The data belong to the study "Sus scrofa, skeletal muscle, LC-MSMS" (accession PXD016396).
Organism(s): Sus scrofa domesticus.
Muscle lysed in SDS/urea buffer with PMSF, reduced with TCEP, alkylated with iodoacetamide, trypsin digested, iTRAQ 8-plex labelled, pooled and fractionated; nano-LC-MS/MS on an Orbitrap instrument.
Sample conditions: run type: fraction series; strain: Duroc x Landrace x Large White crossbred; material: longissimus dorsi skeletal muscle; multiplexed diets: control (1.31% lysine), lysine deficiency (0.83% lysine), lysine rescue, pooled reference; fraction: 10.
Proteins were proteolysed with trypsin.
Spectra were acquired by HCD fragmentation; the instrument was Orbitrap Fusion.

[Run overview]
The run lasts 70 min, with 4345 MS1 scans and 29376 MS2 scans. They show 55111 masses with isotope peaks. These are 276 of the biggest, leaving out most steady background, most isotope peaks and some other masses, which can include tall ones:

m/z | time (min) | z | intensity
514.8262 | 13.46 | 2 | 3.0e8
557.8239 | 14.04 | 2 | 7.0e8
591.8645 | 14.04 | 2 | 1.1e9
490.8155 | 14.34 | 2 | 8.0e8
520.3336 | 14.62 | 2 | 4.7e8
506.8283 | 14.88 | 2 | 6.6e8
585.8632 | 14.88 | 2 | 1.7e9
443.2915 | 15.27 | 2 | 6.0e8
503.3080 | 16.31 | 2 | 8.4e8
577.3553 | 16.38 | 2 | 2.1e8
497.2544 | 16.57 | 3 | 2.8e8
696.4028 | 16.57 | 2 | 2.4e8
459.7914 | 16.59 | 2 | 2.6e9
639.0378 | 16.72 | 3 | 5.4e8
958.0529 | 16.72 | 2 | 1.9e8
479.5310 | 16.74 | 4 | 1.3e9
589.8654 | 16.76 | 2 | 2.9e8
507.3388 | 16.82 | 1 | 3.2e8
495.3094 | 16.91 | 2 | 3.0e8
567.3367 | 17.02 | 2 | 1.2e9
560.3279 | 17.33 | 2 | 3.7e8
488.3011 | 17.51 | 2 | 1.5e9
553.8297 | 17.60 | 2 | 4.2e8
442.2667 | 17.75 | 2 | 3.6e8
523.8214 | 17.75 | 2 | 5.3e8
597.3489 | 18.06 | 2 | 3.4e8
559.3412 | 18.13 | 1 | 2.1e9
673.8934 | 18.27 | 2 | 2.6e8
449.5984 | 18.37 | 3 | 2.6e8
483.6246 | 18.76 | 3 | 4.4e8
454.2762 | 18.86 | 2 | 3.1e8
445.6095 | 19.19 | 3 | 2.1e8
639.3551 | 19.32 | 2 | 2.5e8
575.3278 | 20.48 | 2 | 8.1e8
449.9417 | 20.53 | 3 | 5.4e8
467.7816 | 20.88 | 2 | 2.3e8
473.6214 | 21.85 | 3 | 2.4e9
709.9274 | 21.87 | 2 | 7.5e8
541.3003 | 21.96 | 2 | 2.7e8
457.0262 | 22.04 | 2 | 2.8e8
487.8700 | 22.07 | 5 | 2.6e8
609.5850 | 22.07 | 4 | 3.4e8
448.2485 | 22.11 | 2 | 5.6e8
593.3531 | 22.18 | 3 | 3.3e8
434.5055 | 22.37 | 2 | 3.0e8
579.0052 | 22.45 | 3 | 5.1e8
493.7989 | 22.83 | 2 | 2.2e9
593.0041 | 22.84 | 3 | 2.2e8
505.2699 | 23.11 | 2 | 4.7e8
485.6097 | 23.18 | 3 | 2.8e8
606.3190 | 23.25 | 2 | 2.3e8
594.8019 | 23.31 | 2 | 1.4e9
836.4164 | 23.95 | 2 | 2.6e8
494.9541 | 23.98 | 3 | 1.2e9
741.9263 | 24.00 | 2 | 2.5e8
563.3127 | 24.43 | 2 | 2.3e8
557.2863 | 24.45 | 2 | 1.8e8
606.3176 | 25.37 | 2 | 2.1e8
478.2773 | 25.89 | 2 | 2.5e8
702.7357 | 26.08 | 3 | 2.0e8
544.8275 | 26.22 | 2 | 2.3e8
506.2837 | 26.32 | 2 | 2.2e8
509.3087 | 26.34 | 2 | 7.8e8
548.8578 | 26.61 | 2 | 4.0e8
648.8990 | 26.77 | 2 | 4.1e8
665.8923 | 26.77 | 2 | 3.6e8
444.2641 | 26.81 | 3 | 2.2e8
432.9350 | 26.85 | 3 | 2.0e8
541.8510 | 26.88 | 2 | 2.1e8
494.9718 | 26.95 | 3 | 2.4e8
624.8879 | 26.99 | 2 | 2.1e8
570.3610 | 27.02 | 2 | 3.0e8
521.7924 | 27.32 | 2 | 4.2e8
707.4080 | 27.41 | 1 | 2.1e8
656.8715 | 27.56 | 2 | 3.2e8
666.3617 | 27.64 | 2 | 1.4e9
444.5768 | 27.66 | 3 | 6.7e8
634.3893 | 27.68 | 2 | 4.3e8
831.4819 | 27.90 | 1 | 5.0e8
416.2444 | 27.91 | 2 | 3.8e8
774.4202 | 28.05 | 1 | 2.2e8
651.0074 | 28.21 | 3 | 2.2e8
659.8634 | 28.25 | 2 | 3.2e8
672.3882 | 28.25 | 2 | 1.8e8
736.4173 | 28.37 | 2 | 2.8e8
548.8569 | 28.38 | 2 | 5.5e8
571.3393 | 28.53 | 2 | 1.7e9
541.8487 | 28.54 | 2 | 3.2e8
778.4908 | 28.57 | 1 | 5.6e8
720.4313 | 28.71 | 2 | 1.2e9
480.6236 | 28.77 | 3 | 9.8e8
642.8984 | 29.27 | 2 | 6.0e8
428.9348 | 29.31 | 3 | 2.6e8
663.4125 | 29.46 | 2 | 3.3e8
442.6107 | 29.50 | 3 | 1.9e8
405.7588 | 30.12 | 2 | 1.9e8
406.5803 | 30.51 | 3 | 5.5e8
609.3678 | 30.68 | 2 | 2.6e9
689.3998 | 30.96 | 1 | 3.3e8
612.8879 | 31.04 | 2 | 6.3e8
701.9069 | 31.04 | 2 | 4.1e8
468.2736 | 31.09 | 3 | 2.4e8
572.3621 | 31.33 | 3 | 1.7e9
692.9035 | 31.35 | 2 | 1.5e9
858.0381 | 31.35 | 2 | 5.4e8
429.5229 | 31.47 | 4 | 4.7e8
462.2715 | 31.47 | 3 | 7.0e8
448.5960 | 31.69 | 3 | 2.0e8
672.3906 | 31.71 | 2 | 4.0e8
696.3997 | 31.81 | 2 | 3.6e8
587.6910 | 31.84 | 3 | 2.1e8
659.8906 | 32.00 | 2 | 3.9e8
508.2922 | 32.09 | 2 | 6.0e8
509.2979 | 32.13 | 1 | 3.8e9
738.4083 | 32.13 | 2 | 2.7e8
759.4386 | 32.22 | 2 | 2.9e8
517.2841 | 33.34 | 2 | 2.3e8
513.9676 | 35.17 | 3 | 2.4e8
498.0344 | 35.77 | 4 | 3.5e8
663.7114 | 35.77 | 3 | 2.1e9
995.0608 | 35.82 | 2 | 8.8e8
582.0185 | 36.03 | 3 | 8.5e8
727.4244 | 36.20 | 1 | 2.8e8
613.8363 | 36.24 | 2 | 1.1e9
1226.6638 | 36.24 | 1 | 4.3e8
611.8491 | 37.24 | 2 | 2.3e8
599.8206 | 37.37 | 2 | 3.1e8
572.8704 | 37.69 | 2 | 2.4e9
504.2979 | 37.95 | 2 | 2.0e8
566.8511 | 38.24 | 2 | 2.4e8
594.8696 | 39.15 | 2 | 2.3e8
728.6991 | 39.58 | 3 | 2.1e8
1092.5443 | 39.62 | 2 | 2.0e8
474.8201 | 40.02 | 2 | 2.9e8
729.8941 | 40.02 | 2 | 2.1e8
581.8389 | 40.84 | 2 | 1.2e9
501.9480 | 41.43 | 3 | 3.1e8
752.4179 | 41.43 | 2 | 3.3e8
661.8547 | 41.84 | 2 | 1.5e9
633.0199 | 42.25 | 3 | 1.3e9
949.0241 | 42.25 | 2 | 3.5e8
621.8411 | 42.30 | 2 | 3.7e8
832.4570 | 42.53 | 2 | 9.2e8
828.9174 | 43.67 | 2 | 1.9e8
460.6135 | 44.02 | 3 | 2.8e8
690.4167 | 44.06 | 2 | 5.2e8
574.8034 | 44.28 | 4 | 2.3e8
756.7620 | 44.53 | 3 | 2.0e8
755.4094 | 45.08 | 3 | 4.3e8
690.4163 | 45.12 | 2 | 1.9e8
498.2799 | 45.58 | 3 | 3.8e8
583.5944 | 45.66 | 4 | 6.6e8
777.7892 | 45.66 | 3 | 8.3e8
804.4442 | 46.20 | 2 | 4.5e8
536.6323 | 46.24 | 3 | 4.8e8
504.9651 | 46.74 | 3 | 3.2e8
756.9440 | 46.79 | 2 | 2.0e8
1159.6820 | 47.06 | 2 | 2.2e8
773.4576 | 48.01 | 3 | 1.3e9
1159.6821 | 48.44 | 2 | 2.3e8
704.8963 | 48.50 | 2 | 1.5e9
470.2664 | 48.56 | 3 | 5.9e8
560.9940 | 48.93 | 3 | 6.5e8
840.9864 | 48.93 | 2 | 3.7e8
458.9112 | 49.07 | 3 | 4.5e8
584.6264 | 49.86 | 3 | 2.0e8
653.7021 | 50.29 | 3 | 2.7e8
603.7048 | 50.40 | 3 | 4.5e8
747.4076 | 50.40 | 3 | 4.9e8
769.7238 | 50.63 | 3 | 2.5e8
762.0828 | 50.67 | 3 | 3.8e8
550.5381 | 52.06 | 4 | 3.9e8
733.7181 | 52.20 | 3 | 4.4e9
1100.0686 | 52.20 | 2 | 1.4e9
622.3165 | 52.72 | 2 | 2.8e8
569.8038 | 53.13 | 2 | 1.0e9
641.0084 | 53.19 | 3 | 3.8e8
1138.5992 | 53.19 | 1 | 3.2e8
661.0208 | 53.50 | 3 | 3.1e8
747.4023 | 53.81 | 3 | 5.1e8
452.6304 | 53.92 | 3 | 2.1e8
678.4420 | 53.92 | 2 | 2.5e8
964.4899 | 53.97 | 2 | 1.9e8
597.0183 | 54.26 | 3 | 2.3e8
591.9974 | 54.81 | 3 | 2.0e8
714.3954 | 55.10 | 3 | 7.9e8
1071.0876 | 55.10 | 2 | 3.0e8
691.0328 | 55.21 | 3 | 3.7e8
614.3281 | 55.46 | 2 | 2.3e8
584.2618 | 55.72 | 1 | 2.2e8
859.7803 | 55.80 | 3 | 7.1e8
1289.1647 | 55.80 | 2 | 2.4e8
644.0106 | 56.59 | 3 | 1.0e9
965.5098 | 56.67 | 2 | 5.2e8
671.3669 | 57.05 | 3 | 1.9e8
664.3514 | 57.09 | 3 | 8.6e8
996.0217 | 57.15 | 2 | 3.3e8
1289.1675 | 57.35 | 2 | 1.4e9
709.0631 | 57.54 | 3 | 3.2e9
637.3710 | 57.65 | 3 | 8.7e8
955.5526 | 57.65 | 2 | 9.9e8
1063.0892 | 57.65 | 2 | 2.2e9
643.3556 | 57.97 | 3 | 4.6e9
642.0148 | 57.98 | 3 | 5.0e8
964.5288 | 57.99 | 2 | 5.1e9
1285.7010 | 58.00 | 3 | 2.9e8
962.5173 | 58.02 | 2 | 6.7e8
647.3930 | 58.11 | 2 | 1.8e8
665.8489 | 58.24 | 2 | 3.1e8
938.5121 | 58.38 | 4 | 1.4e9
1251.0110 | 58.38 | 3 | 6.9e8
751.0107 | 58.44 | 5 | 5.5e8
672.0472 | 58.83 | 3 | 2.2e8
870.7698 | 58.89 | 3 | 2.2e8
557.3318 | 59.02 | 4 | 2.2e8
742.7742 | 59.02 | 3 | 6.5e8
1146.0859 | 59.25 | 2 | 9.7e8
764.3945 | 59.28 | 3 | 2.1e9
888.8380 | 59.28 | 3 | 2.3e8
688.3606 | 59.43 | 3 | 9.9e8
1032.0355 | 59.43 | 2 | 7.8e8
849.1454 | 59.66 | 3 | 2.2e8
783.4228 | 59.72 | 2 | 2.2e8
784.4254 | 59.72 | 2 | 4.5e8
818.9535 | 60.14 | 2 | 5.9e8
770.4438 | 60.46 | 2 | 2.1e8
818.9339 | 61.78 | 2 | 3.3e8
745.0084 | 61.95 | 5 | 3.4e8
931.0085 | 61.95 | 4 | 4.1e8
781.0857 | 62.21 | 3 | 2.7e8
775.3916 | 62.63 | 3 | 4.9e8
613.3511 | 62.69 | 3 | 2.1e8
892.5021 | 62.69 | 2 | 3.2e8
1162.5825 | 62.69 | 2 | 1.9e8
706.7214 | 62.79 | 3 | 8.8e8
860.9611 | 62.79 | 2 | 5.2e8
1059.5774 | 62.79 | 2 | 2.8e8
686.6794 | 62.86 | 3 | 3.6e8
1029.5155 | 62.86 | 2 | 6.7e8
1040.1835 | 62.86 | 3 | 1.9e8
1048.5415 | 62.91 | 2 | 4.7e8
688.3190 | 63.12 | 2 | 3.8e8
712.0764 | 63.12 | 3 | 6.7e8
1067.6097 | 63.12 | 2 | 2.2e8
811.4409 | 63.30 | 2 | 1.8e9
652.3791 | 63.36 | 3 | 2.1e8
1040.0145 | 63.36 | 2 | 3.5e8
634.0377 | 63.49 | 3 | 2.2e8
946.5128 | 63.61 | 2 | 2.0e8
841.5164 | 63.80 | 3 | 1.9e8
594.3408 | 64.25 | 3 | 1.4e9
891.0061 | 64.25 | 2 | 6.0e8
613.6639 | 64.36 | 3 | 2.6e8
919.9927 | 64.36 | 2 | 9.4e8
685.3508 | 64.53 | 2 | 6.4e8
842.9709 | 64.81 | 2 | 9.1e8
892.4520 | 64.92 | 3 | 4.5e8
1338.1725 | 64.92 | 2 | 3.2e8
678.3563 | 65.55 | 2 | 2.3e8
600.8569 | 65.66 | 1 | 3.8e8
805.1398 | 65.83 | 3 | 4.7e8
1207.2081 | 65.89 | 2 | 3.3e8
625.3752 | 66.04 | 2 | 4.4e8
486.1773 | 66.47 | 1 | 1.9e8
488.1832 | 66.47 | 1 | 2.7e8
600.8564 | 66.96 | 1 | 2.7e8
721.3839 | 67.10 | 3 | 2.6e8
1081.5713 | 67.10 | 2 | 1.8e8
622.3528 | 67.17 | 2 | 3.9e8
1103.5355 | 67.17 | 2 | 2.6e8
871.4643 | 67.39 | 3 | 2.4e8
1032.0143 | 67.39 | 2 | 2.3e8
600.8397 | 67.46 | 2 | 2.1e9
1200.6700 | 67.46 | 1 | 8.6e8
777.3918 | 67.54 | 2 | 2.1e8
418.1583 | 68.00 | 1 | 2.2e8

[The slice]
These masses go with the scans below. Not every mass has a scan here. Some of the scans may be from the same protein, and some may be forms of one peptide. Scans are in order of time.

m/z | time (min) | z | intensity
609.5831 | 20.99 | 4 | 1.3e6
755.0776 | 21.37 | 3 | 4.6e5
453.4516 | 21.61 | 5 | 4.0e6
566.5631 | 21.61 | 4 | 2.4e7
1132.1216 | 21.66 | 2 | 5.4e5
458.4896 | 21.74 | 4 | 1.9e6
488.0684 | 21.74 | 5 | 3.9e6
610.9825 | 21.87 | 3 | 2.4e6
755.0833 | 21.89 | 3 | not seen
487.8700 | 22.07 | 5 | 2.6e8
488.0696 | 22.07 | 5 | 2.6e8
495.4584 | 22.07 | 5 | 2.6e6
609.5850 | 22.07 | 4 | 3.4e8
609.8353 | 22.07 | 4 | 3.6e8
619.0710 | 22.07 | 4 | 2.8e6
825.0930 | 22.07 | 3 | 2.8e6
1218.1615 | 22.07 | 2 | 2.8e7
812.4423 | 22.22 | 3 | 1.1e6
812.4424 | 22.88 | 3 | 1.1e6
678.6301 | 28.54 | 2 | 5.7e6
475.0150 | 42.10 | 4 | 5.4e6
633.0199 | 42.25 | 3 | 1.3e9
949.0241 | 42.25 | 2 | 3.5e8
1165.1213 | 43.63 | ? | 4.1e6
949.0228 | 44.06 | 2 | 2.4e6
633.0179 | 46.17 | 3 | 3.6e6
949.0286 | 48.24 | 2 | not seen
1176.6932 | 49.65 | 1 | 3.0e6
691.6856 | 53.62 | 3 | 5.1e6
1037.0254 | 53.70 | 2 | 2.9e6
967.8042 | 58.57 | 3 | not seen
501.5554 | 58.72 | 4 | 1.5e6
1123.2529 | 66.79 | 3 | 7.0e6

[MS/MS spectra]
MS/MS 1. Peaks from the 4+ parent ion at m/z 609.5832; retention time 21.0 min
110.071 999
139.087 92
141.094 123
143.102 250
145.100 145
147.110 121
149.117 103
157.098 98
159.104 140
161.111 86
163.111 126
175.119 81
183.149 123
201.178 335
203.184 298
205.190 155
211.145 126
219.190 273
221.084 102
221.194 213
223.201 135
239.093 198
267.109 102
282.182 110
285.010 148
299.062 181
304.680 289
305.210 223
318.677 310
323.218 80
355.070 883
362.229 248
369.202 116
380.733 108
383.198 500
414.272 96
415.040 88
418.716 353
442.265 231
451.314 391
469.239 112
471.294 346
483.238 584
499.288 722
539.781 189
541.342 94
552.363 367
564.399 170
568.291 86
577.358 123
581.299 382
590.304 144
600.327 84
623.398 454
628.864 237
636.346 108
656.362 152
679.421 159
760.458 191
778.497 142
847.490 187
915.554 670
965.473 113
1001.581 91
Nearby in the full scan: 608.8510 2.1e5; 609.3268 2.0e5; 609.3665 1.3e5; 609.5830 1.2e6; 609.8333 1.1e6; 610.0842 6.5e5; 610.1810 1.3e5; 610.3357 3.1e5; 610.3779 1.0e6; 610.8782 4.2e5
Labelled peaks: 451.314 y1+, 552.363 y2+, 623.398 y3+, 760.458 y4+, 380.733 y4++, 847.490 y5+, 628.864 y9++, 362.229 b1+, 499.288 b2+, 636.346 b3+, 318.677 b3++, 383.198 b4++, 418.716 b5++, 965.473 b6+, 483.238 b6++, 539.781 b7++, 590.304 b8++, 581.299 b8-H2O++, 471.294 a2+, 183.149 PL-CO internal, 211.145 PL internal, 267.109 HE internal, 282.182 PLA internal, 110.071 imm(H), 305.210 cleaved tag
Leading candidate: (itraq8)-GHHEAELTPLAQSHATK(itraq8)
ID confidence: 99%
Other contenders: none
From: Myoglobin (MB, P02189)

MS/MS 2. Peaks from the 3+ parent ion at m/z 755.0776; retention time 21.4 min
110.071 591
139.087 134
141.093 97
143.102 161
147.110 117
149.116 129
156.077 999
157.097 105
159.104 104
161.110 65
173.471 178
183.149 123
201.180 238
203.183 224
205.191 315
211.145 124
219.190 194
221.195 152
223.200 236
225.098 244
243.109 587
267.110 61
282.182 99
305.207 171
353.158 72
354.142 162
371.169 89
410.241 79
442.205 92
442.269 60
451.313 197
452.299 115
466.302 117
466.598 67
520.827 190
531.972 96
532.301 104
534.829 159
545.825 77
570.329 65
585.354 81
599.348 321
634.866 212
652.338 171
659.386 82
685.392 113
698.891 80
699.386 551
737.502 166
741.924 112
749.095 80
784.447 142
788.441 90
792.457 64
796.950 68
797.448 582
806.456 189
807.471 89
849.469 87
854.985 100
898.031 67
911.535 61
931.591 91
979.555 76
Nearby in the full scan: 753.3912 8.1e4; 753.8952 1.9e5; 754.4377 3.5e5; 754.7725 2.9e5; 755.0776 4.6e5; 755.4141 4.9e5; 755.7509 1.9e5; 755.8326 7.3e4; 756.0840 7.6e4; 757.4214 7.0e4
Labelled peaks: 156.077 y1+, 243.109 y2+, 371.169 y3+, 442.205 y4+, 652.338 y6+, 737.502 b1+, 931.591 b3+, 466.302 b3++, 534.829 b4++, 599.348 b5++, 634.866 b6++, 699.386 b7++, 806.456 b9++, 854.985 b10++, 911.535 b11++, 225.098 y2-H2O+, 353.158 y3-H2O+, 354.142 y3-NH3+, 797.448 b9-H2O++, 749.095 precursor-H2O+++, 183.149 PL-CO internal, 211.145 PL internal, 267.110 HE internal, 282.182 PLA internal, 410.241 PLAQ internal, 110.071 imm(H)
Leading candidate: (itraq8)-K(itraq8)GHHEAELTPLAQSH
ID confidence: 99%
Other contenders: none
From: Myoglobin (MB, P02189)

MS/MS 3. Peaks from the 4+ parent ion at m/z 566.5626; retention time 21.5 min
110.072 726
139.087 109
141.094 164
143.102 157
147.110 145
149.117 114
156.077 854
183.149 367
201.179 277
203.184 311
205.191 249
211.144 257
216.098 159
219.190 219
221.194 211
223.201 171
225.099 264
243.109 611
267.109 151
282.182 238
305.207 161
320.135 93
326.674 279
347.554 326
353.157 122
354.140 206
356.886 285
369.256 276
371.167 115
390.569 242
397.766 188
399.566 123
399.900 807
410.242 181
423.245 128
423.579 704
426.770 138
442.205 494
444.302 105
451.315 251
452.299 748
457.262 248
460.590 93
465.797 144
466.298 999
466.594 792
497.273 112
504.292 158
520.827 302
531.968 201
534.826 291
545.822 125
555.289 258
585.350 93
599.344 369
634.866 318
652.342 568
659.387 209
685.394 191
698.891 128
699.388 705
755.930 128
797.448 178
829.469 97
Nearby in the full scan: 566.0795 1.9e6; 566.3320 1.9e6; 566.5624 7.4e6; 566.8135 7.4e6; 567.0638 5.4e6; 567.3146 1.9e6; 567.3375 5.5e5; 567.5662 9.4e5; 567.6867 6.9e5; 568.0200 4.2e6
Same neutral mass as scan 2, in a different charge state and at about the same time. The peaks in common include scan 2's b5++, b6++, b7++, y1+, y2+, y3+, y4+ and y6+.
Labelled peaks: 156.077 y1+, 243.109 y2+, 371.167 y3+, 442.205 y4+, 555.289 y5+, 652.342 y6+, 326.674 y6++, 369.256 b1++, 397.766 b2++, 466.298 b3++, 534.826 b4++, 356.886 b4+++, 599.344 b5++, 399.900 b5+++, 634.866 b6++, 423.579 b6+++, 699.388 b7++, 466.594 b7+++, 755.930 b8++, 504.292 b8+++, 225.099 y2-H2O+, 353.157 y3-H2O+, 354.140 y3-NH3+, 797.448 b9-H2O++, 183.149 PL-CO internal, 211.144 PL internal, 216.098 QS internal, 267.109 HE internal, 282.182 PLA internal, 497.273 PLAQS internal, 110.072 imm(H)
Leading candidate: (itraq8)-K(itraq8)GHHEAELTPLAQSH
ID confidence: 99%
Other contenders: none
From: Myoglobin (MB, P02189)

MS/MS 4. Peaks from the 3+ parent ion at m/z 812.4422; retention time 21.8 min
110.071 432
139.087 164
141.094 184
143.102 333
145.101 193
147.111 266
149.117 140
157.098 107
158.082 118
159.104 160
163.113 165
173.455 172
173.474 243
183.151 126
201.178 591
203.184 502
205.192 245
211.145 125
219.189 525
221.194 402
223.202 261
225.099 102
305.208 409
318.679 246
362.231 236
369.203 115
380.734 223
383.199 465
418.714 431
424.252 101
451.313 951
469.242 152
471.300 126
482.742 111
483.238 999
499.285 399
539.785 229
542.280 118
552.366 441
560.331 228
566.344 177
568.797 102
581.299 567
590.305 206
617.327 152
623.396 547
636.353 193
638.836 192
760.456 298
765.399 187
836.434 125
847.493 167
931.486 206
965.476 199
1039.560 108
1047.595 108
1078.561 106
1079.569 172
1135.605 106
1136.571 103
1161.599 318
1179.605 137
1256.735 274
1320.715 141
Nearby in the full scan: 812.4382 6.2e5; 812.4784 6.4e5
Same neutral mass as scan 1, in a different charge state. Recurring here: that scan's b7++, b8++, y1+, y2+, y3+, y4+, y4++ and y5+.
Labelled peaks: 451.313 y1+, 552.366 y2+, 623.396 y3+, 760.456 y4+, 380.734 y4++, 847.493 y5+, 424.252 y5++, 1256.735 y9+, 362.231 b1+, 499.285 b2+, 636.353 b3+, 318.679 b3++, 765.399 b4+, 383.199 b4++, 836.434 b5+, 418.714 b5++, 965.476 b6+, 483.238 b6++, 1078.561 b7+, 539.785 b7++, 1179.605 b8+, 590.305 b8++, 638.836 b9++, 1161.599 b8-H2O+, 581.299 b8-H2O++, 471.300 a2+, 183.151 PL-CO internal, 211.145 PL internal, 225.099 SH internal, 110.071 imm(H)
Leading candidate: (itraq8)-GHHEAELTPLAQSHATK(itraq8)
ID confidence: 99%
Other contenders: none
From: Myoglobin (MB, P02189)

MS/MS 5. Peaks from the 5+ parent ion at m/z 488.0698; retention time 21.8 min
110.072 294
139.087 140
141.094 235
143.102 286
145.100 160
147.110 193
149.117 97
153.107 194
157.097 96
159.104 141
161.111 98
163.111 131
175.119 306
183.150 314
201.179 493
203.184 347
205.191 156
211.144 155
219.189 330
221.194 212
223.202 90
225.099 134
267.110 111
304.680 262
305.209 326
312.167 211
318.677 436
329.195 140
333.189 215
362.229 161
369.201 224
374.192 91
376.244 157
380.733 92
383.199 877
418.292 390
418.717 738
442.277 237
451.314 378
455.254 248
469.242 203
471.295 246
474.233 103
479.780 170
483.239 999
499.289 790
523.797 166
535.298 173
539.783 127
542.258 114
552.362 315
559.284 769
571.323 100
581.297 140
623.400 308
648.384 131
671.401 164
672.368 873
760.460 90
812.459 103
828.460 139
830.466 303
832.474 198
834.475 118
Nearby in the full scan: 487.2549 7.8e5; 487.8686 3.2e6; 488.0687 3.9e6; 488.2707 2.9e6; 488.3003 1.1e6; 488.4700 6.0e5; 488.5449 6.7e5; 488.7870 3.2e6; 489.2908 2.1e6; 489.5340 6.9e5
Labelled peaks: 451.314 y1+, 552.362 y2+, 623.400 y3+, 760.460 y4+, 380.733 y4++, 523.797 y7++, 362.229 b1+, 499.289 b2+, 318.677 b3++, 383.199 b4++, 418.717 b5++, 483.239 b6++, 539.783 b7++, 830.466 y5-NH3+, 374.192 b4-H2O++, 474.233 b6-H2O++, 581.297 b8-H2O++, 471.295 a2+, 183.150 PL-CO internal, 211.144 PL internal, 225.099 SH internal, 267.110 HE internal, 110.072 imm(H), 305.209 cleaved tag
Leading candidate: (itraq8)-GHHEAELTPLAQSHATK(itraq8) via the M+1 peak
ID confidence: 99%
Other contenders: none
From: Myoglobin (MB, P02189)

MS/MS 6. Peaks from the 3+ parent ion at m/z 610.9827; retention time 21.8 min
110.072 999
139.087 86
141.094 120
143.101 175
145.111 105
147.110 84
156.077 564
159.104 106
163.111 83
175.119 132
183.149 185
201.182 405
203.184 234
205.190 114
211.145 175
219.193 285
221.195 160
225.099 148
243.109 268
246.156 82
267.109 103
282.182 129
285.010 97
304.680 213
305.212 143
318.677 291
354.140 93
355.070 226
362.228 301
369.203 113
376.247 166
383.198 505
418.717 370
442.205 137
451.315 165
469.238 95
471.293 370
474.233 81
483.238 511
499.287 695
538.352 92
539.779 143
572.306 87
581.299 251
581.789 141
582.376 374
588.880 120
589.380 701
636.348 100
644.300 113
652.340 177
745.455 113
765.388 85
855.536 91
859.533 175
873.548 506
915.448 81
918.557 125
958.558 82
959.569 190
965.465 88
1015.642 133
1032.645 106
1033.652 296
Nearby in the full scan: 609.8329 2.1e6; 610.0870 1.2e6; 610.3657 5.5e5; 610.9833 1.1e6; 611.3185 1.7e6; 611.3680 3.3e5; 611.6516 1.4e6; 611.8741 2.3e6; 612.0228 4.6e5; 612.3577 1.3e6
Compared with scan 2, the neutral mass is about 432.28 Da lighter. Recurring here: scan 2's y1+, y2+, y4+ and y6+. Moved by the same mass, divided by the ion's charge: scan 2's b4++ to 318.677 (b3++ here), b5++ to 383.198 (b4++ here), b6++ to 418.717 (b5++ here), b7++ to 483.238 (b6++ here).
Labelled peaks: 156.077 y1+, 243.109 y2+, 442.205 y4+, 652.340 y6+, 362.228 b1+, 499.287 b2+, 636.348 b3+, 318.677 b3++, 765.388 b4+, 383.198 b4++, 418.717 b5++, 965.465 b6+, 483.238 b6++, 539.779 b7++, 225.099 y2-H2O+, 354.140 y3-NH3+, 474.233 b6-H2O++, 581.299 b8-H2O++, 471.293 a2+, 183.149 PL-CO internal, 211.145 PL internal, 267.109 HE internal, 282.182 PLA internal, 110.072 imm(H), 305.212 cleaved tag
Leading candidate: (itraq8)-GHHEAELTPLAQSH
ID confidence: 99%
Other contenders: none
From: Myoglobin (MB, P02189)

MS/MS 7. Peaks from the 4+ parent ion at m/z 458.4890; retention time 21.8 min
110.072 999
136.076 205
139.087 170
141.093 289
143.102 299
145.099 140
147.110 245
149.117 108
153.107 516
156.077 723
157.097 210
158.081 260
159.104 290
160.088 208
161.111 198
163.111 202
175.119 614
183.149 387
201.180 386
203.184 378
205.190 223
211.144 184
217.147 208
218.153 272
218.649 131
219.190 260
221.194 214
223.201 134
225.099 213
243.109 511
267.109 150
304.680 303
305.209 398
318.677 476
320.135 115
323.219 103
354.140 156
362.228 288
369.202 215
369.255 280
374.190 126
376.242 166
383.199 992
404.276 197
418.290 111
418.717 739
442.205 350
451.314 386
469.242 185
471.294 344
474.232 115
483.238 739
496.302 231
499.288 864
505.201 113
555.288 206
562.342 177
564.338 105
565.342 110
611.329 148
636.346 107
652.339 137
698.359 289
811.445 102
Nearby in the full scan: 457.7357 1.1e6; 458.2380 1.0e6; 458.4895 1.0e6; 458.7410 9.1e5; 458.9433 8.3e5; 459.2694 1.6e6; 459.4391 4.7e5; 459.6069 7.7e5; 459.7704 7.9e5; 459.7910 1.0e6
The same neutral mass as scan 6, in a different charge state and at about the same time. The peaks in common include scan 6's b3++, b4++, b5++, b6++, y1+, y2+, y4+ and y6+.
Labelled peaks: 156.077 y1+, 243.109 y2+, 442.205 y4+, 555.288 y5+, 652.339 y6+, 362.228 b1+, 499.288 b2+, 636.346 b3+, 318.677 b3++, 383.199 b4++, 418.717 b5++, 483.238 b6++, 225.099 y2-H2O+, 354.140 y3-NH3+, 374.190 b4-H2O++, 474.232 b6-H2O++, 471.294 a2+, 183.149 PL-CO internal, 211.144 PL internal, 267.109 HE internal, 110.072 imm(H), 305.209 cleaved tag
Leading candidate: (itraq8)-GHHEAELTPLAQSH
ID confidence: 99%
Other contenders: none
From: Myoglobin (MB, P02189)

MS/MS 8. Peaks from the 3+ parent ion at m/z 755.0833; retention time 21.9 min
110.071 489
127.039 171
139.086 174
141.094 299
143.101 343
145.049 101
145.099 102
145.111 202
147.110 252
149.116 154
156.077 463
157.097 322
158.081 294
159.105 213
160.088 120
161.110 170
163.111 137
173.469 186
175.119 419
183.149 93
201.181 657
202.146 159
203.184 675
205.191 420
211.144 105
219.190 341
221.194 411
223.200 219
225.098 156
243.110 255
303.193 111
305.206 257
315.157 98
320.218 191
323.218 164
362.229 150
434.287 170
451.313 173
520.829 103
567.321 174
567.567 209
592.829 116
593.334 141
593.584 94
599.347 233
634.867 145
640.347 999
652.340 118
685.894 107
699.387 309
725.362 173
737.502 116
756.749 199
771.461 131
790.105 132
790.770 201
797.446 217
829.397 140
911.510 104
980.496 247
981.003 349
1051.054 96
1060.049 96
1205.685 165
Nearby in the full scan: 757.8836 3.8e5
The same neutral mass as scan 3, in a different charge state and at about the same time. Shared peaks include scan 3's b5++, b6++, b7++, y1+, y2+ and y6+.
Labelled peaks: 156.077 y1+, 243.110 y2+, 652.340 y6+, 737.502 b1+, 599.347 b5++, 634.867 b6++, 699.387 b7++, 911.510 b11++, 225.098 y2-H2O+, 797.446 b9-H2O++, 110.071 imm(H)
Leading candidate: (itraq8)-K(itraq8)GHHEAELTPLAQSH
ID confidence: 99%
Other contenders: none
From: Myoglobin (MB, P02189)

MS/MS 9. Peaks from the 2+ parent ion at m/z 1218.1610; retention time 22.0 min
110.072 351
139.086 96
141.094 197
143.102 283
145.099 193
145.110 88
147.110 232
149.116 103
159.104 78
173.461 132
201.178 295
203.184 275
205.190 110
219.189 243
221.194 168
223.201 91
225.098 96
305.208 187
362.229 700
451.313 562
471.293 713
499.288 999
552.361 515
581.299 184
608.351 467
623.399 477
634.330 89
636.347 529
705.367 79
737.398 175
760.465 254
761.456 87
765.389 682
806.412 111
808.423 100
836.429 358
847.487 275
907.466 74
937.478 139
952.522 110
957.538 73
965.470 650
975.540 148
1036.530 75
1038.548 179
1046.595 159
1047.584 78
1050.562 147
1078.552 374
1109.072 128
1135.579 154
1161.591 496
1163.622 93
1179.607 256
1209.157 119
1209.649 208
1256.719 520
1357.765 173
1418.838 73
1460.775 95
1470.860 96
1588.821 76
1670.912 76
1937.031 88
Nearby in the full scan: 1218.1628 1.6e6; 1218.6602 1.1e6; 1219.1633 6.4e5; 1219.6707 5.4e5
The same neutral mass as scan 4, in a different charge state and at about the same time. The peaks in common include scan 4's b7+, b8+, y1+, y2+, y3+, y4+, y5+ and y9+.
Labelled peaks: 451.313 y1+, 552.361 y2+, 623.399 y3+, 760.465 y4+, 847.487 y5+, 975.540 y6+, 1046.595 y7+, 1256.719 y9+, 1357.765 y10+, 1470.860 y11+, 1670.912 y13+, 1937.031 y15+, 362.229 b1+, 499.288 b2+, 636.347 b3+, 765.389 b4+, 836.429 b5+, 965.470 b6+, 1078.552 b7+, 1179.607 b8+, 1460.775 b11+, 1588.821 b12+, 957.538 y6-H2O+, 1161.591 b8-H2O+, 581.299 b8-H2O++, 471.293 a2+, 608.351 a3+, 737.398 a4+, 937.478 a6+, 1050.562 a7+, 1209.157 precursor-H2O++, 1209.649 precursor-NH3++, 225.098 SH internal, 634.330 PLAQSH internal, 110.072 imm(H)
Leading candidate: (itraq8)-GHHEAELTPLAQSHATK(itraq8)
ID confidence: 99%
Other contenders: none
From: Myoglobin (MB, P02189)

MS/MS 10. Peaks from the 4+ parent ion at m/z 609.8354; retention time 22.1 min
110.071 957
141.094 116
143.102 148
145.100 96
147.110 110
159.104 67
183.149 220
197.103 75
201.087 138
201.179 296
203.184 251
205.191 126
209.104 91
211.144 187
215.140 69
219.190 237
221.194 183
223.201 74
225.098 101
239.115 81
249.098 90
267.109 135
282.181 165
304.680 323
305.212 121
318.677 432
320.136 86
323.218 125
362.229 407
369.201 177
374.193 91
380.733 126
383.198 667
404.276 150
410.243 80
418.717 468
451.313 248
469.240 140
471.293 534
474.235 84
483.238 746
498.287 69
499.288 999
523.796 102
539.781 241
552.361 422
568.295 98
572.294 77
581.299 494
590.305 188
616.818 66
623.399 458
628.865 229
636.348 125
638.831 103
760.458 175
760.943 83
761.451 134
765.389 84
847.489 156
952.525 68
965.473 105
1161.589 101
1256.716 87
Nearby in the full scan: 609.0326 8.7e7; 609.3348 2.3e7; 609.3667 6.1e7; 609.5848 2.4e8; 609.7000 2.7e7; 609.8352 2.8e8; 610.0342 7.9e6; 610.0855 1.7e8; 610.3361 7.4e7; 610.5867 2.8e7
Labelled peaks: 451.313 y1+, 552.361 y2+, 623.399 y3+, 760.458 y4+, 380.733 y4++, 847.489 y5+, 523.796 y7++, 1256.716 y9+, 628.865 y9++, 362.229 b1+, 499.288 b2+, 636.348 b3+, 318.677 b3++, 765.389 b4+, 383.198 b4++, 418.717 b5++, 965.473 b6+, 483.238 b6++, 539.781 b7++, 590.305 b8++, 638.831 b9++, 374.193 b4-H2O++, 474.235 b6-H2O++, 1161.589 b8-H2O+, 581.299 b8-H2O++, 471.293 a2+, 183.149 PL-CO internal, 197.103 SH-CO internal, 201.087 EA internal, 211.144 PL internal, 215.140 LT internal, 225.098 SH internal, 239.115 HE-CO internal, 249.098 HE-H2O internal, 267.109 HE internal, 282.181 PLA internal, 110.071 imm(H), 305.212 cleaved tag
Leading candidate: (itraq8)-GHHEAELTPLAQSHATK(itraq8) via the M+1 peak
ID confidence: 99%
Other contenders: none
From: Myoglobin (MB, P02189)

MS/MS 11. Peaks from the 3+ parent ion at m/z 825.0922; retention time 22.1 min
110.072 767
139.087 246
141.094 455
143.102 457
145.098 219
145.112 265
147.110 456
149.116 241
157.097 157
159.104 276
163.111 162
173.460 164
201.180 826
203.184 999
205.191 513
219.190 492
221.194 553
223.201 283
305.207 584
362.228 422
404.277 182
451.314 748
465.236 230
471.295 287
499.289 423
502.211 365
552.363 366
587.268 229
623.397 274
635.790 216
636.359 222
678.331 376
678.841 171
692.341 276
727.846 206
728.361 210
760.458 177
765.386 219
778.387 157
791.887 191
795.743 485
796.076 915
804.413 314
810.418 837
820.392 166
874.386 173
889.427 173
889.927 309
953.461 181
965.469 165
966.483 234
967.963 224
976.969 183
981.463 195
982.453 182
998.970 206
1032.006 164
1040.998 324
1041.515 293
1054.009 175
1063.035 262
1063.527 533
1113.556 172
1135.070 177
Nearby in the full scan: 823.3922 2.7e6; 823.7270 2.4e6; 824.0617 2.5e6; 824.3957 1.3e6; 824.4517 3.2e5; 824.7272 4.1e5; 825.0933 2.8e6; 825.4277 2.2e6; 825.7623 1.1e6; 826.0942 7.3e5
Against scan 9, the neutral mass is about 37.95 Da heavier. Shared peaks include that scan's b1+, b2+, b4+, y1+, y2+, y3+ and y4+.
Labelled peaks: 451.314 y1+, 552.363 y2+, 623.397 y3+, 760.458 y4+, 362.228 b1+, 499.289 b2+, 765.386 b4+, 502.211 b6++, 810.418 y12-H2O++, 471.295 a2+, 110.072 imm(H), 305.207 cleaved tag
Leading candidate: (itraq8)-GHHEAELTPLAQSHATK(itraq8) and a calcium ion in place of two protons (+37.947 Da), position not fixed by the fragments
ID confidence: 90%
Other contenders: none
From: Myoglobin (MB, P02189)

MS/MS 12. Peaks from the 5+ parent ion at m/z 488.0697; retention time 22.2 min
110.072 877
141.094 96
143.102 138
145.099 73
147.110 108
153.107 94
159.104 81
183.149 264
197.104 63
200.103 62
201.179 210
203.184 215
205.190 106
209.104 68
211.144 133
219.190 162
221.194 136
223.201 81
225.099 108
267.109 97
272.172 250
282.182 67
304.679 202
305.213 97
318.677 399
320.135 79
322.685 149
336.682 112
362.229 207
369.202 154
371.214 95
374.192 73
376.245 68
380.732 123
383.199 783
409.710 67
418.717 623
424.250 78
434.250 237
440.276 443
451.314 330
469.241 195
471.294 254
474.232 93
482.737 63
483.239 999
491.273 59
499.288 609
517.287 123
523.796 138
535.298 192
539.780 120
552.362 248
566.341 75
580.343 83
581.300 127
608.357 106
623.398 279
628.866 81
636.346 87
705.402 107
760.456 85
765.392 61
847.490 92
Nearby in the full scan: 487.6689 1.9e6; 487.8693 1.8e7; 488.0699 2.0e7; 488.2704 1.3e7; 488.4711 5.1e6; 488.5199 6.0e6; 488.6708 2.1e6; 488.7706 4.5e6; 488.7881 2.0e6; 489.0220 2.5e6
Labelled peaks: 451.314 y1+, 552.362 y2+, 623.398 y3+, 760.456 y4+, 380.732 y4++, 847.490 y5+, 424.250 y5++, 523.796 y7++, 580.343 y8++, 628.866 y9++, 362.229 b1+, 499.288 b2+, 636.346 b3+, 318.677 b3++, 765.392 b4+, 383.199 b4++, 418.717 b5++, 483.239 b6++, 539.780 b7++, 374.192 b4-H2O++, 409.710 b5-H2O++, 474.232 b6-H2O++, 581.300 b8-H2O++, 471.294 a2+, 608.357 a3+, 183.149 PL-CO internal, 197.104 SH-CO internal, 200.103 AQ internal, 209.104 HA internal, 211.144 PL internal, 225.099 SH internal, 267.109 HE internal, 282.182 PLA internal, 110.072 imm(H), 305.213 cleaved tag
Leading candidate: (itraq8)-GHHEAELTPLAQSHATK(itraq8) via the M+1 peak
ID confidence: 99%
Other contenders: none
From: Myoglobin (MB, P02189)

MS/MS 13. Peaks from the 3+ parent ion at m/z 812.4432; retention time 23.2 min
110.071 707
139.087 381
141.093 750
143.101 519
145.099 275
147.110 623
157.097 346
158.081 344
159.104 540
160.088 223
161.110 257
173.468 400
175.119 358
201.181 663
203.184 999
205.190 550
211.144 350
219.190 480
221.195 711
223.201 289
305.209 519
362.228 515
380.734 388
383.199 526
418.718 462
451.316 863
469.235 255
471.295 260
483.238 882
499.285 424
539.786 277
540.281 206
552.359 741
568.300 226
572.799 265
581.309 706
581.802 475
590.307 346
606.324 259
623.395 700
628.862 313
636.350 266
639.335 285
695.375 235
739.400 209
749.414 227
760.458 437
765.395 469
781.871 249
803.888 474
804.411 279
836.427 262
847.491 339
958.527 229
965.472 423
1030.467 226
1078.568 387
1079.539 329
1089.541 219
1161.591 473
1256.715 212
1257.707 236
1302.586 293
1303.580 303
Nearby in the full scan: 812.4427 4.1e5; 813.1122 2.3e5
Same neutral mass as scan 9, at another charge. The peaks in common include scan 9's b6+, b7+, y1+, y2+, y3+, y4+, y5+ and y9+.
Labelled peaks: 451.316 y1+, 552.359 y2+, 623.395 y3+, 760.458 y4+, 380.734 y4++, 847.491 y5+, 1256.715 y9+, 628.862 y9++, 362.228 b1+, 499.285 b2+, 636.350 b3+, 765.395 b4+, 383.199 b4++, 836.427 b5+, 418.718 b5++, 965.472 b6+, 483.238 b6++, 1078.568 b7+, 539.786 b7++, 590.307 b8++, 695.375 b10++, 958.527 y6-NH3+, 1161.591 b8-H2O+, 581.309 b8-H2O++, 471.295 a2+, 211.144 PL internal, 110.071 imm(H), 305.209 cleaved tag, 1257.707 y9+ isotope
Leading candidate: (itraq8)-GHHEAELTPLAQSHATK(itraq8)
ID confidence: 99%
Other contenders: none
From: Myoglobin (MB, P02189)

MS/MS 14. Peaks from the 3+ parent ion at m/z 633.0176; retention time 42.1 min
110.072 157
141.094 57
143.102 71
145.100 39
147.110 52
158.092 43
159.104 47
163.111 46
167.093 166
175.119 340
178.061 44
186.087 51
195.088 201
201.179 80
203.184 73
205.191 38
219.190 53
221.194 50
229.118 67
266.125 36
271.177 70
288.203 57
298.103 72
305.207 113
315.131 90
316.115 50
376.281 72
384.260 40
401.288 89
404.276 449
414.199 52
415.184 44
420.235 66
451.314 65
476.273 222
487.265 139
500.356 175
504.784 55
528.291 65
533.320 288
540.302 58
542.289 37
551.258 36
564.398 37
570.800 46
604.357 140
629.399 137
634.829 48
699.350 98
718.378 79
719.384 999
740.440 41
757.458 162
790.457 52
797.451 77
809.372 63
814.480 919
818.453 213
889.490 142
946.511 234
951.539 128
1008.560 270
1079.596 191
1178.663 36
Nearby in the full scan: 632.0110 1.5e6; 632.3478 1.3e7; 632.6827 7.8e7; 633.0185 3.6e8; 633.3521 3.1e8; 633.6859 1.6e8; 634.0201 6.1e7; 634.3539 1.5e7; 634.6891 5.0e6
Labelled peaks: 175.119 y1+, 288.203 y2+, 401.288 y3+, 500.356 y4+, 629.399 y5+, 757.458 y6+, 814.480 y7+, 951.539 y8+, 476.273 y8++, 1008.560 y9+, 504.784 y9++, 1079.596 y10+, 540.302 y10++, 1178.663 y11+, 404.276 b1+, 533.320 b2+, 604.357 b3+, 719.384 b4+, 818.453 b5+, 889.490 b6+, 946.511 b7+, 542.289 b8++, 570.800 b9++, 634.829 b10++, 699.350 b11++, 158.092 y1-NH3+, 271.177 y2-NH3+, 384.260 y3-NH3+, 797.451 y7-NH3+, 376.281 a1+, 790.457 a5+, 167.093 GH-CO internal, 186.087 GQ internal, 195.088 GH internal, 229.118 EV internal, 266.125 AGH internal, 298.103 EAD-H2O internal, 315.131 GQE internal, 316.115 EAD internal, 414.199 GQEV internal, 415.184 EADV internal, 110.072 imm(H)
Leading candidate: (itraq8)-VEADVAGHGQEVLIR
ID confidence: 99%
Other contenders: none
From: Myoglobin (MB, P02189)

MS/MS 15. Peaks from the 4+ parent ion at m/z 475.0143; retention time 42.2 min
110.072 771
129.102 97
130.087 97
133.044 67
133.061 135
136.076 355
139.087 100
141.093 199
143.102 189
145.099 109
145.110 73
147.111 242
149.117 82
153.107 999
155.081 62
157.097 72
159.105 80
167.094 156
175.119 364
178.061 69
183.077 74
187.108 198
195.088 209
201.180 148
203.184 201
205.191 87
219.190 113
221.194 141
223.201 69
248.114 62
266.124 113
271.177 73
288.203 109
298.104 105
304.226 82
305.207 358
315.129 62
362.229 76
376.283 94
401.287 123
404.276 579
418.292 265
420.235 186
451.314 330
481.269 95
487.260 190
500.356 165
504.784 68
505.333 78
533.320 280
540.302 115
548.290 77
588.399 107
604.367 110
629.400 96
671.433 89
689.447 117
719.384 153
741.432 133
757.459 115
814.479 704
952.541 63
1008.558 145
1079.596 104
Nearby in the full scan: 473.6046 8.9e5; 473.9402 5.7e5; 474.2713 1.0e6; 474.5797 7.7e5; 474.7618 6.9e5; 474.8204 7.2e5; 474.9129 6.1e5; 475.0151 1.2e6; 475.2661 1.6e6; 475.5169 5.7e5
The same neutral mass as scan 14, in a different charge state and at about the same time. The peaks in common include that scan's y4+, y5+, y6+, y7+, y9+, y9++, y10+ and y10++.
Labelled peaks: 175.119 y1+, 288.203 y2+, 401.287 y3+, 500.356 y4+, 629.400 y5+, 757.459 y6+, 814.479 y7+, 1008.558 y9+, 504.784 y9++, 1079.596 y10+, 540.302 y10++, 533.320 b2+, 604.367 b3+, 719.384 b4+, 271.177 y2-NH3+, 376.283 a1+, 505.333 a2+, 266.124 AGH internal, 315.129 GQE internal, 110.072 imm(H)
Leading candidate: (itraq8)-VEADVAGHGQEVLIR
ID confidence: 99%
Other contenders: none
From: Myoglobin (MB, P02189)

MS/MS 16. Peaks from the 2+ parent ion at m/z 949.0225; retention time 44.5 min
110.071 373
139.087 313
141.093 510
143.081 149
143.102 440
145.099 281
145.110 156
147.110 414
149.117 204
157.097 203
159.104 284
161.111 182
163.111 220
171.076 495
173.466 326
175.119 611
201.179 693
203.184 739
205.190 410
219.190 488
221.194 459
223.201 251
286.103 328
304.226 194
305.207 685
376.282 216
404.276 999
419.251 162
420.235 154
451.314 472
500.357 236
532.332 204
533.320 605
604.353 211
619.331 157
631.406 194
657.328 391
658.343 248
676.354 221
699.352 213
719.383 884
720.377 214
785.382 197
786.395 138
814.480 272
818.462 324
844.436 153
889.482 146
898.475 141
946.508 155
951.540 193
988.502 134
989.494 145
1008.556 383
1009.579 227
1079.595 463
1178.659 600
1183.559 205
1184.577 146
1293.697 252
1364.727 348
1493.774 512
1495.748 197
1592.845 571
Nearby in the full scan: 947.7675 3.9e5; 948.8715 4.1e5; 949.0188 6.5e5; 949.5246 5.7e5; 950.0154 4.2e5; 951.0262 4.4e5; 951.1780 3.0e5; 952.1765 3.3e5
Same neutral mass as scan 14, in a different charge state, but 2 min later. Recurring here: scan 14's b11++, y1+, y4+, y7+, y8+, y9+, y10+ and y11+.
Labelled peaks: 175.119 y1+, 500.357 y4+, 814.480 y7+, 951.540 y8+, 1008.556 y9+, 1079.595 y10+, 1178.659 y11+, 1293.697 y12+, 1364.727 y13+, 1493.774 y14+, 404.276 b1+, 533.320 b2+, 604.353 b3+, 719.383 b4+, 818.462 b5+, 889.482 b6+, 946.508 b7+, 699.352 b11++, 1592.845 b13-NH3+, 376.282 a1+, 110.071 imm(H)
Leading candidate: (itraq8)-VEADVAGHGQEVLIR
ID confidence: 99%
Other contenders: none
From: Myoglobin (MB, P02189)

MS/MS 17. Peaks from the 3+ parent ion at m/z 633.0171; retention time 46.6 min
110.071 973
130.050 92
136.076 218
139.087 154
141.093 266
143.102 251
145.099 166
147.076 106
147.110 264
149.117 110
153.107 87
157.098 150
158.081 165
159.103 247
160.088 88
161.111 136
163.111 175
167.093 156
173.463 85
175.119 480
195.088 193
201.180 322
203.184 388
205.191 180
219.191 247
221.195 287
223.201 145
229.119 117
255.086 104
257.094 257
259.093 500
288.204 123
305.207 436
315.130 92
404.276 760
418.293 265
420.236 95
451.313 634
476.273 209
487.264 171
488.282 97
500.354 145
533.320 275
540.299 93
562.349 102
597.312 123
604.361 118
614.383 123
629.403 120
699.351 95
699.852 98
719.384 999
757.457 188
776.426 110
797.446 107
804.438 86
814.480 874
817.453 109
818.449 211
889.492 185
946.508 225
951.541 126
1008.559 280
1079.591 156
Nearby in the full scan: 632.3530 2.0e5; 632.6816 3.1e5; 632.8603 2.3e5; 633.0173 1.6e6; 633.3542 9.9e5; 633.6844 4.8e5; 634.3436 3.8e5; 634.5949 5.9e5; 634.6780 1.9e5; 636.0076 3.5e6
The same neutral mass as scan 16, in a different charge state, but 2 min later. Shared peaks include that scan's b7+, b11++, y1+, y4+, y7+, y8+, y9+ and y10+.
Labelled peaks: 175.119 y1+, 288.204 y2+, 500.354 y4+, 629.403 y5+, 757.457 y6+, 814.480 y7+, 951.541 y8+, 476.273 y8++, 1008.559 y9+, 1079.591 y10+, 540.299 y10++, 404.276 b1+, 533.320 b2+, 604.361 b3+, 719.384 b4+, 818.449 b5+, 889.492 b6+, 946.508 b7+, 699.351 b11++, 797.446 y7-NH3+, 167.093 GH-CO internal, 195.088 GH internal, 229.119 EV internal, 315.130 GQE internal, 110.071 imm(H), 699.852 b11++ isotope
Leading candidate: (itraq8)-VEADVAGHGQEVLIR
ID confidence: 99%
Other contenders: none
From: Myoglobin (MB, P02189)

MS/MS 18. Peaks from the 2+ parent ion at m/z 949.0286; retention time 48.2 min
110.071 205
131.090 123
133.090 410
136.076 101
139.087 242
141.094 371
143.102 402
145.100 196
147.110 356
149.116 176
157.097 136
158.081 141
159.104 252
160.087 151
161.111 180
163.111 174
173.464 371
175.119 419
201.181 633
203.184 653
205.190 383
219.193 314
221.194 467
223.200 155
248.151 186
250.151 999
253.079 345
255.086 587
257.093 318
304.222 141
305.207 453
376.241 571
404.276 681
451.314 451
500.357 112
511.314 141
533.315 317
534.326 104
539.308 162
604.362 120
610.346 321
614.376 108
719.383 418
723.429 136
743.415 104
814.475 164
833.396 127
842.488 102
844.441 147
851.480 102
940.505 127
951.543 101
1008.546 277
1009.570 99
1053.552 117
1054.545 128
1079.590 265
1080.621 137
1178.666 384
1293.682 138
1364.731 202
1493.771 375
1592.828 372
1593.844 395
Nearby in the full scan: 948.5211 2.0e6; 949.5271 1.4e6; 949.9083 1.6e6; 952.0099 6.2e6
Same neutral mass as scan 14, at another charge, but 6 min later. Recurring here: that scan's b4+, y1+, y4+, y7+, y8+, y9+, y10+ and y11+.
Labelled peaks: 175.119 y1+, 500.357 y4+, 814.475 y7+, 951.543 y8+, 1008.546 y9+, 1079.590 y10+, 1178.666 y11+, 1293.682 y12+, 1364.731 y13+, 1493.771 y14+, 404.276 b1+, 533.315 b2+, 604.362 b3+, 719.383 b4+, 1592.828 b13-NH3+, 940.505 precursor-NH3++, 110.071 imm(H), 1593.844 b13-NH3+ isotope
Leading candidate: (itraq8)-VEADVAGHGQEVLIR
ID confidence: 99%
Other contenders: none
From: Myoglobin (MB, P02189)
Probable second peptide in the scan: (itraq8)-AYALQSDVEYK(itraq8) (2+), giving 451.314 y1+, 539.308 b2+, 610.346 b3+, 614.376 y2+, 723.429 b4+, 842.488 y4+, 1053.552 b7+

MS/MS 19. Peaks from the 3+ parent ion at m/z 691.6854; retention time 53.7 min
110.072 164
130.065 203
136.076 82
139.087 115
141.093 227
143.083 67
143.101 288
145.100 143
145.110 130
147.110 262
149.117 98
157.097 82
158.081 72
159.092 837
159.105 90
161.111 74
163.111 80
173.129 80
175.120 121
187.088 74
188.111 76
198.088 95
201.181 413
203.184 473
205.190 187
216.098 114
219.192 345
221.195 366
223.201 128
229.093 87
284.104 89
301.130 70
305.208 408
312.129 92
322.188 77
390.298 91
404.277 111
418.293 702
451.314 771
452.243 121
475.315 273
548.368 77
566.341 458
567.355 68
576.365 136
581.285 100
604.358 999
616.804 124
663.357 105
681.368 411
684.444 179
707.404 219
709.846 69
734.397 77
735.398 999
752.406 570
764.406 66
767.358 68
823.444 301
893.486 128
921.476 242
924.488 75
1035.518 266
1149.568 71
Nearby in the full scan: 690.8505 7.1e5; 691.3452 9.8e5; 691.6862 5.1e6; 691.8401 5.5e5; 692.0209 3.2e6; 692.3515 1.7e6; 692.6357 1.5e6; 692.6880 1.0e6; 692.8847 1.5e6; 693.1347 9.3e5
Labelled peaks: 451.314 y1+, 566.341 y2+, 681.368 y3+, 752.406 y4+, 823.444 y5+, 924.488 y6+, 418.293 b1+, 475.315 b2+, 604.358 b3+, 735.398 b4+, 921.476 b5+, 1035.518 b6+, 1149.568 b7+, 663.357 y3-H2O+, 734.397 y4-H2O+, 390.298 a1+, 576.365 a3+, 707.404 a4+, 893.486 a5+, 143.083 AA internal, 198.088 NT-H2O internal, 216.098 NT internal, 229.093 NN internal, 301.130 WN internal, 159.092 imm(W)
Leading candidate: (itraq8)-LGEMWNNTAADDK(itraq8)
ID confidence: 99%
Other contenders: none
From: High mobility group protein B1 (HMGB1, P12682)

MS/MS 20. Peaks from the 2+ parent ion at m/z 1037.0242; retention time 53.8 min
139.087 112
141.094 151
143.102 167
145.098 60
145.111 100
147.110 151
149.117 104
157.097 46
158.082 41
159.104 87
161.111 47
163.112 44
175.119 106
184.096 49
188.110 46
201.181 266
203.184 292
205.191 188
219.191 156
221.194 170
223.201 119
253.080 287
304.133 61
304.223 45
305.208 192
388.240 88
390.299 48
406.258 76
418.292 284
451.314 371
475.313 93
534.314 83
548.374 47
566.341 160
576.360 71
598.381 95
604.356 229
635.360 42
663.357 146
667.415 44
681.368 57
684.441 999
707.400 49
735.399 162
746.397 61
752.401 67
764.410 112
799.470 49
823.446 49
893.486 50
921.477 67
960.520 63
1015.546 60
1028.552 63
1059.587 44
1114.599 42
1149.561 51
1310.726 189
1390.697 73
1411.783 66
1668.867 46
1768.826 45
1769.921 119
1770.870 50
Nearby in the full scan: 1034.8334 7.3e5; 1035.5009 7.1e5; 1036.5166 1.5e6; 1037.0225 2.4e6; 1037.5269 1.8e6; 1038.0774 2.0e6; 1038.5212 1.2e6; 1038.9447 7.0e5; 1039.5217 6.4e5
Same neutral mass as scan 19, at another charge and at about the same time. Shared peaks include that scan's b4+, b5+, b7+, y1+, y2+, y3+, y4+ and y5+.
Labelled peaks: 451.314 y1+, 566.341 y2+, 681.368 y3+, 752.401 y4+, 823.446 y5+, 418.292 b1+, 475.313 b2+, 604.356 b3+, 735.399 b4+, 921.477 b5+, 1149.561 b7+, 663.357 y3-H2O+, 390.299 a1+, 576.360 a3+, 707.400 a4+, 305.208 cleaved tag
Leading candidate: (itraq8)-LGEMWNNTAADDK(itraq8)
ID confidence: 99%
Other contenders: none
From: High mobility group protein B1 (HMGB1, P12682)

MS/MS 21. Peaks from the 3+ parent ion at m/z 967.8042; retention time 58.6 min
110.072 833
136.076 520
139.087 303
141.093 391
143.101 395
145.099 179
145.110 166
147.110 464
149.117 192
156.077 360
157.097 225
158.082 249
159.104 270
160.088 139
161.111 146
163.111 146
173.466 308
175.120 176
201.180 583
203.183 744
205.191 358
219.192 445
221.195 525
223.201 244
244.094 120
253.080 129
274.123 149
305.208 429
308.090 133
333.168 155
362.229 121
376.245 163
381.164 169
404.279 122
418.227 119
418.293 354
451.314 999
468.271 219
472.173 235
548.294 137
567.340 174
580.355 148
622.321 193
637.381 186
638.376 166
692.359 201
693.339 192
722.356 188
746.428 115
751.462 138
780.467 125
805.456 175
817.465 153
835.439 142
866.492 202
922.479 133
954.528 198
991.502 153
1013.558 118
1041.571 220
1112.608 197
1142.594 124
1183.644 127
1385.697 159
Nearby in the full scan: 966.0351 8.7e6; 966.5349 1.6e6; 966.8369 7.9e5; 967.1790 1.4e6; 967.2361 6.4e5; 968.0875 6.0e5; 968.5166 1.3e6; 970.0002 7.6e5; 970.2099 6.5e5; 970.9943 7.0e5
Labelled peaks: 451.314 y1+, 580.355 y2+, 637.381 y3+, 722.356 b4+, 835.439 b5+, 136.076 imm(Y), 305.208 cleaved tag
Leading candidate: (itraq8)-SESNLSSVC(cam)YIFESNNEGEK(itraq8)
ID confidence: 90%
Other contenders: none
From: DCC-interacting protein 13-alpha (APPL1, A0A0B8RTX3)

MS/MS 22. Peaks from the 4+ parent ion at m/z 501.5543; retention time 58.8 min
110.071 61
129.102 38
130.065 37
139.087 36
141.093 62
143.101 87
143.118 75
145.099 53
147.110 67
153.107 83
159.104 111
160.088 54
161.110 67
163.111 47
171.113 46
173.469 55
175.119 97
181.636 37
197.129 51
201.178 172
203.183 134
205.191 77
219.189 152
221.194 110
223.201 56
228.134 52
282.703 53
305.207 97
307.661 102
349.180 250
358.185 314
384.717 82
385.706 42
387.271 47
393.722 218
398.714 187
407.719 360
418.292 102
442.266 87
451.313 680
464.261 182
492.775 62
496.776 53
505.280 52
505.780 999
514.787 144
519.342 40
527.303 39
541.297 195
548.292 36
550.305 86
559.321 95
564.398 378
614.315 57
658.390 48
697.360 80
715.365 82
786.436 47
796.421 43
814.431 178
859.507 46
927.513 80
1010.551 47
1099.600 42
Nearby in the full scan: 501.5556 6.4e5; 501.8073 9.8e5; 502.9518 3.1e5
Labelled peaks: 451.313 y1+, 564.398 y2+, 282.703 y2++, 442.266 b1+, 614.315 b3+, 307.661 b3++, 715.365 b4+, 358.185 b4++, 814.431 b5+, 407.719 b5++, 927.513 b6+, 464.261 b6++, 514.787 b7++, 1099.600 b8+, 550.305 b8++, 697.360 b4-H2O+, 349.180 b4-H2O++, 796.421 b5-H2O+, 398.714 b5-H2O++, 1010.551 b7-H2O+, 505.780 b7-H2O++, 541.297 b8-H2O++, 786.436 a5+, 143.118 LG-CO internal, 171.113 LG internal, 228.134 LGG internal, 110.071 imm(H)
Leading candidate: (itraq8)-HGN(deam)TVLTALGGILK(itraq8)
ID confidence: 95%
Other contenders: none
From: Myoglobin (MB, P02189)

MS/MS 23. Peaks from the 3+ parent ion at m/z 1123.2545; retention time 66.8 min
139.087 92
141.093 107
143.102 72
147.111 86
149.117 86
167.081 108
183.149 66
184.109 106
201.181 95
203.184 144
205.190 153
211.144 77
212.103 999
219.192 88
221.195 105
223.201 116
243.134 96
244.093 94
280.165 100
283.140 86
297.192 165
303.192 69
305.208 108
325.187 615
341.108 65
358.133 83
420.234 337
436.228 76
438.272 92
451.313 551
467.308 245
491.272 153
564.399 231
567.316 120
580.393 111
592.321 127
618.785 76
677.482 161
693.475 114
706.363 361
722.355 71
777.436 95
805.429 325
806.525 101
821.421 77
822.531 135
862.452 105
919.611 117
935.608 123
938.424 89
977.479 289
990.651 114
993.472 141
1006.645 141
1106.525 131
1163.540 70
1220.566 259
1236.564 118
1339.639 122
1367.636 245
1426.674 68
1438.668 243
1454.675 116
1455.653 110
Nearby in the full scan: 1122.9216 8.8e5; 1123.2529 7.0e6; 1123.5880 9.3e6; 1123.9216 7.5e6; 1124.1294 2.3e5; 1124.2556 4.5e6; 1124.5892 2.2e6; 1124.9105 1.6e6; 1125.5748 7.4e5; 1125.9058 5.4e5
Labelled peaks: none
Leading candidate: no confident match

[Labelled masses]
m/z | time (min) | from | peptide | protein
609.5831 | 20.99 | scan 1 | (itraq8)-GHHEAELTPLAQSHATK(itraq8) | MB
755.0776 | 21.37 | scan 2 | (itraq8)-K(itraq8)GHHEAELTPLAQSH | MB
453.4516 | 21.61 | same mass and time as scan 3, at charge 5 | (itraq8)-K(itraq8)GHHEAELTPLAQSH | MB
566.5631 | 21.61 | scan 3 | (itraq8)-K(itraq8)GHHEAELTPLAQSH | MB
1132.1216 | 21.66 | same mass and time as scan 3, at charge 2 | (itraq8)-K(itraq8)GHHEAELTPLAQSH | MB
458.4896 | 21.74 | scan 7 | (itraq8)-GHHEAELTPLAQSH | MB
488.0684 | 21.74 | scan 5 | (itraq8)-GHHEAELTPLAQSHATK(itraq8) via the M+1 peak | MB
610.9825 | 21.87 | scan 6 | (itraq8)-GHHEAELTPLAQSH | MB
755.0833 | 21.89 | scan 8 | (itraq8)-K(itraq8)GHHEAELTPLAQSH | MB
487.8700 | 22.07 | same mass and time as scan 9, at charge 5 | (itraq8)-GHHEAELTPLAQSHATK(itraq8) | MB
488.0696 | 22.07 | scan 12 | (itraq8)-GHHEAELTPLAQSHATK(itraq8) via the M+1 peak | MB
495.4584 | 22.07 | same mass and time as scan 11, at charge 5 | (itraq8)-GHHEAELTPLAQSHATK(itraq8) with a calcium ion in place of two protons (+37.947 Da); the site is not settled | MB
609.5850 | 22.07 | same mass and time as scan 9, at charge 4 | (itraq8)-GHHEAELTPLAQSHATK(itraq8) | MB
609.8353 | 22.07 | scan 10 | (itraq8)-GHHEAELTPLAQSHATK(itraq8) via the M+1 peak | MB
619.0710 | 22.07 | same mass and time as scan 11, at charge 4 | (itraq8)-GHHEAELTPLAQSHATK(itraq8) with a calcium ion in place of two protons (+37.947 Da) (unlocalised) | MB
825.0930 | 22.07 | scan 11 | (itraq8)-GHHEAELTPLAQSHATK(itraq8) and a calcium ion in place of two protons (+37.947 Da), position not fixed by the fragments | MB
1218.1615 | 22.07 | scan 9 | (itraq8)-GHHEAELTPLAQSHATK(itraq8) | MB
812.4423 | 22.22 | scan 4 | (itraq8)-GHHEAELTPLAQSHATK(itraq8) | MB
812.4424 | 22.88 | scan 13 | (itraq8)-GHHEAELTPLAQSHATK(itraq8) | MB
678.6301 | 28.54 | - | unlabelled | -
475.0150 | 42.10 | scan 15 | (itraq8)-VEADVAGHGQEVLIR | MB
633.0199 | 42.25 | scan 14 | (itraq8)-VEADVAGHGQEVLIR | MB
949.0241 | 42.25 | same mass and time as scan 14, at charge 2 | (itraq8)-VEADVAGHGQEVLIR | MB
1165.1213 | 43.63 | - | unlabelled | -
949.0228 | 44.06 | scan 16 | (itraq8)-VEADVAGHGQEVLIR | MB
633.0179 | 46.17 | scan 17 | (itraq8)-VEADVAGHGQEVLIR | MB
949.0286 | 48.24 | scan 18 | (itraq8)-VEADVAGHGQEVLIR | MB
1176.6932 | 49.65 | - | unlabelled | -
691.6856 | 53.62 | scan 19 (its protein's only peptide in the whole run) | (itraq8)-LGEMWNNTAADDK(itraq8) | HMGB1 (rests on one peptide)
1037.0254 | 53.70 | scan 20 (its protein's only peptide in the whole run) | (itraq8)-LGEMWNNTAADDK(itraq8) | HMGB1 (rests on one peptide)
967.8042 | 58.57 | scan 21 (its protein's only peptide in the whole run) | (itraq8)-SESNLSSVC(cam)YIFESNNEGEK(itraq8) | APPL1 (rests on one peptide)
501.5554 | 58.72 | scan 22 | (itraq8)-HGN(deam)TVLTALGGILK(itraq8) | MB
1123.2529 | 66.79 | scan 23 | unlabelled | -

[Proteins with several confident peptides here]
- Scans 1, 2, 3, 4, 5, 6, 7, 8, 9, 10, 11, 12, 13, 14, 15, 16, 17, 18 and 22: 5 peptides of Myoglobin (MB, P02189). These scans cover residues 18-32, 65-78 and 80-97 of its 154 residues.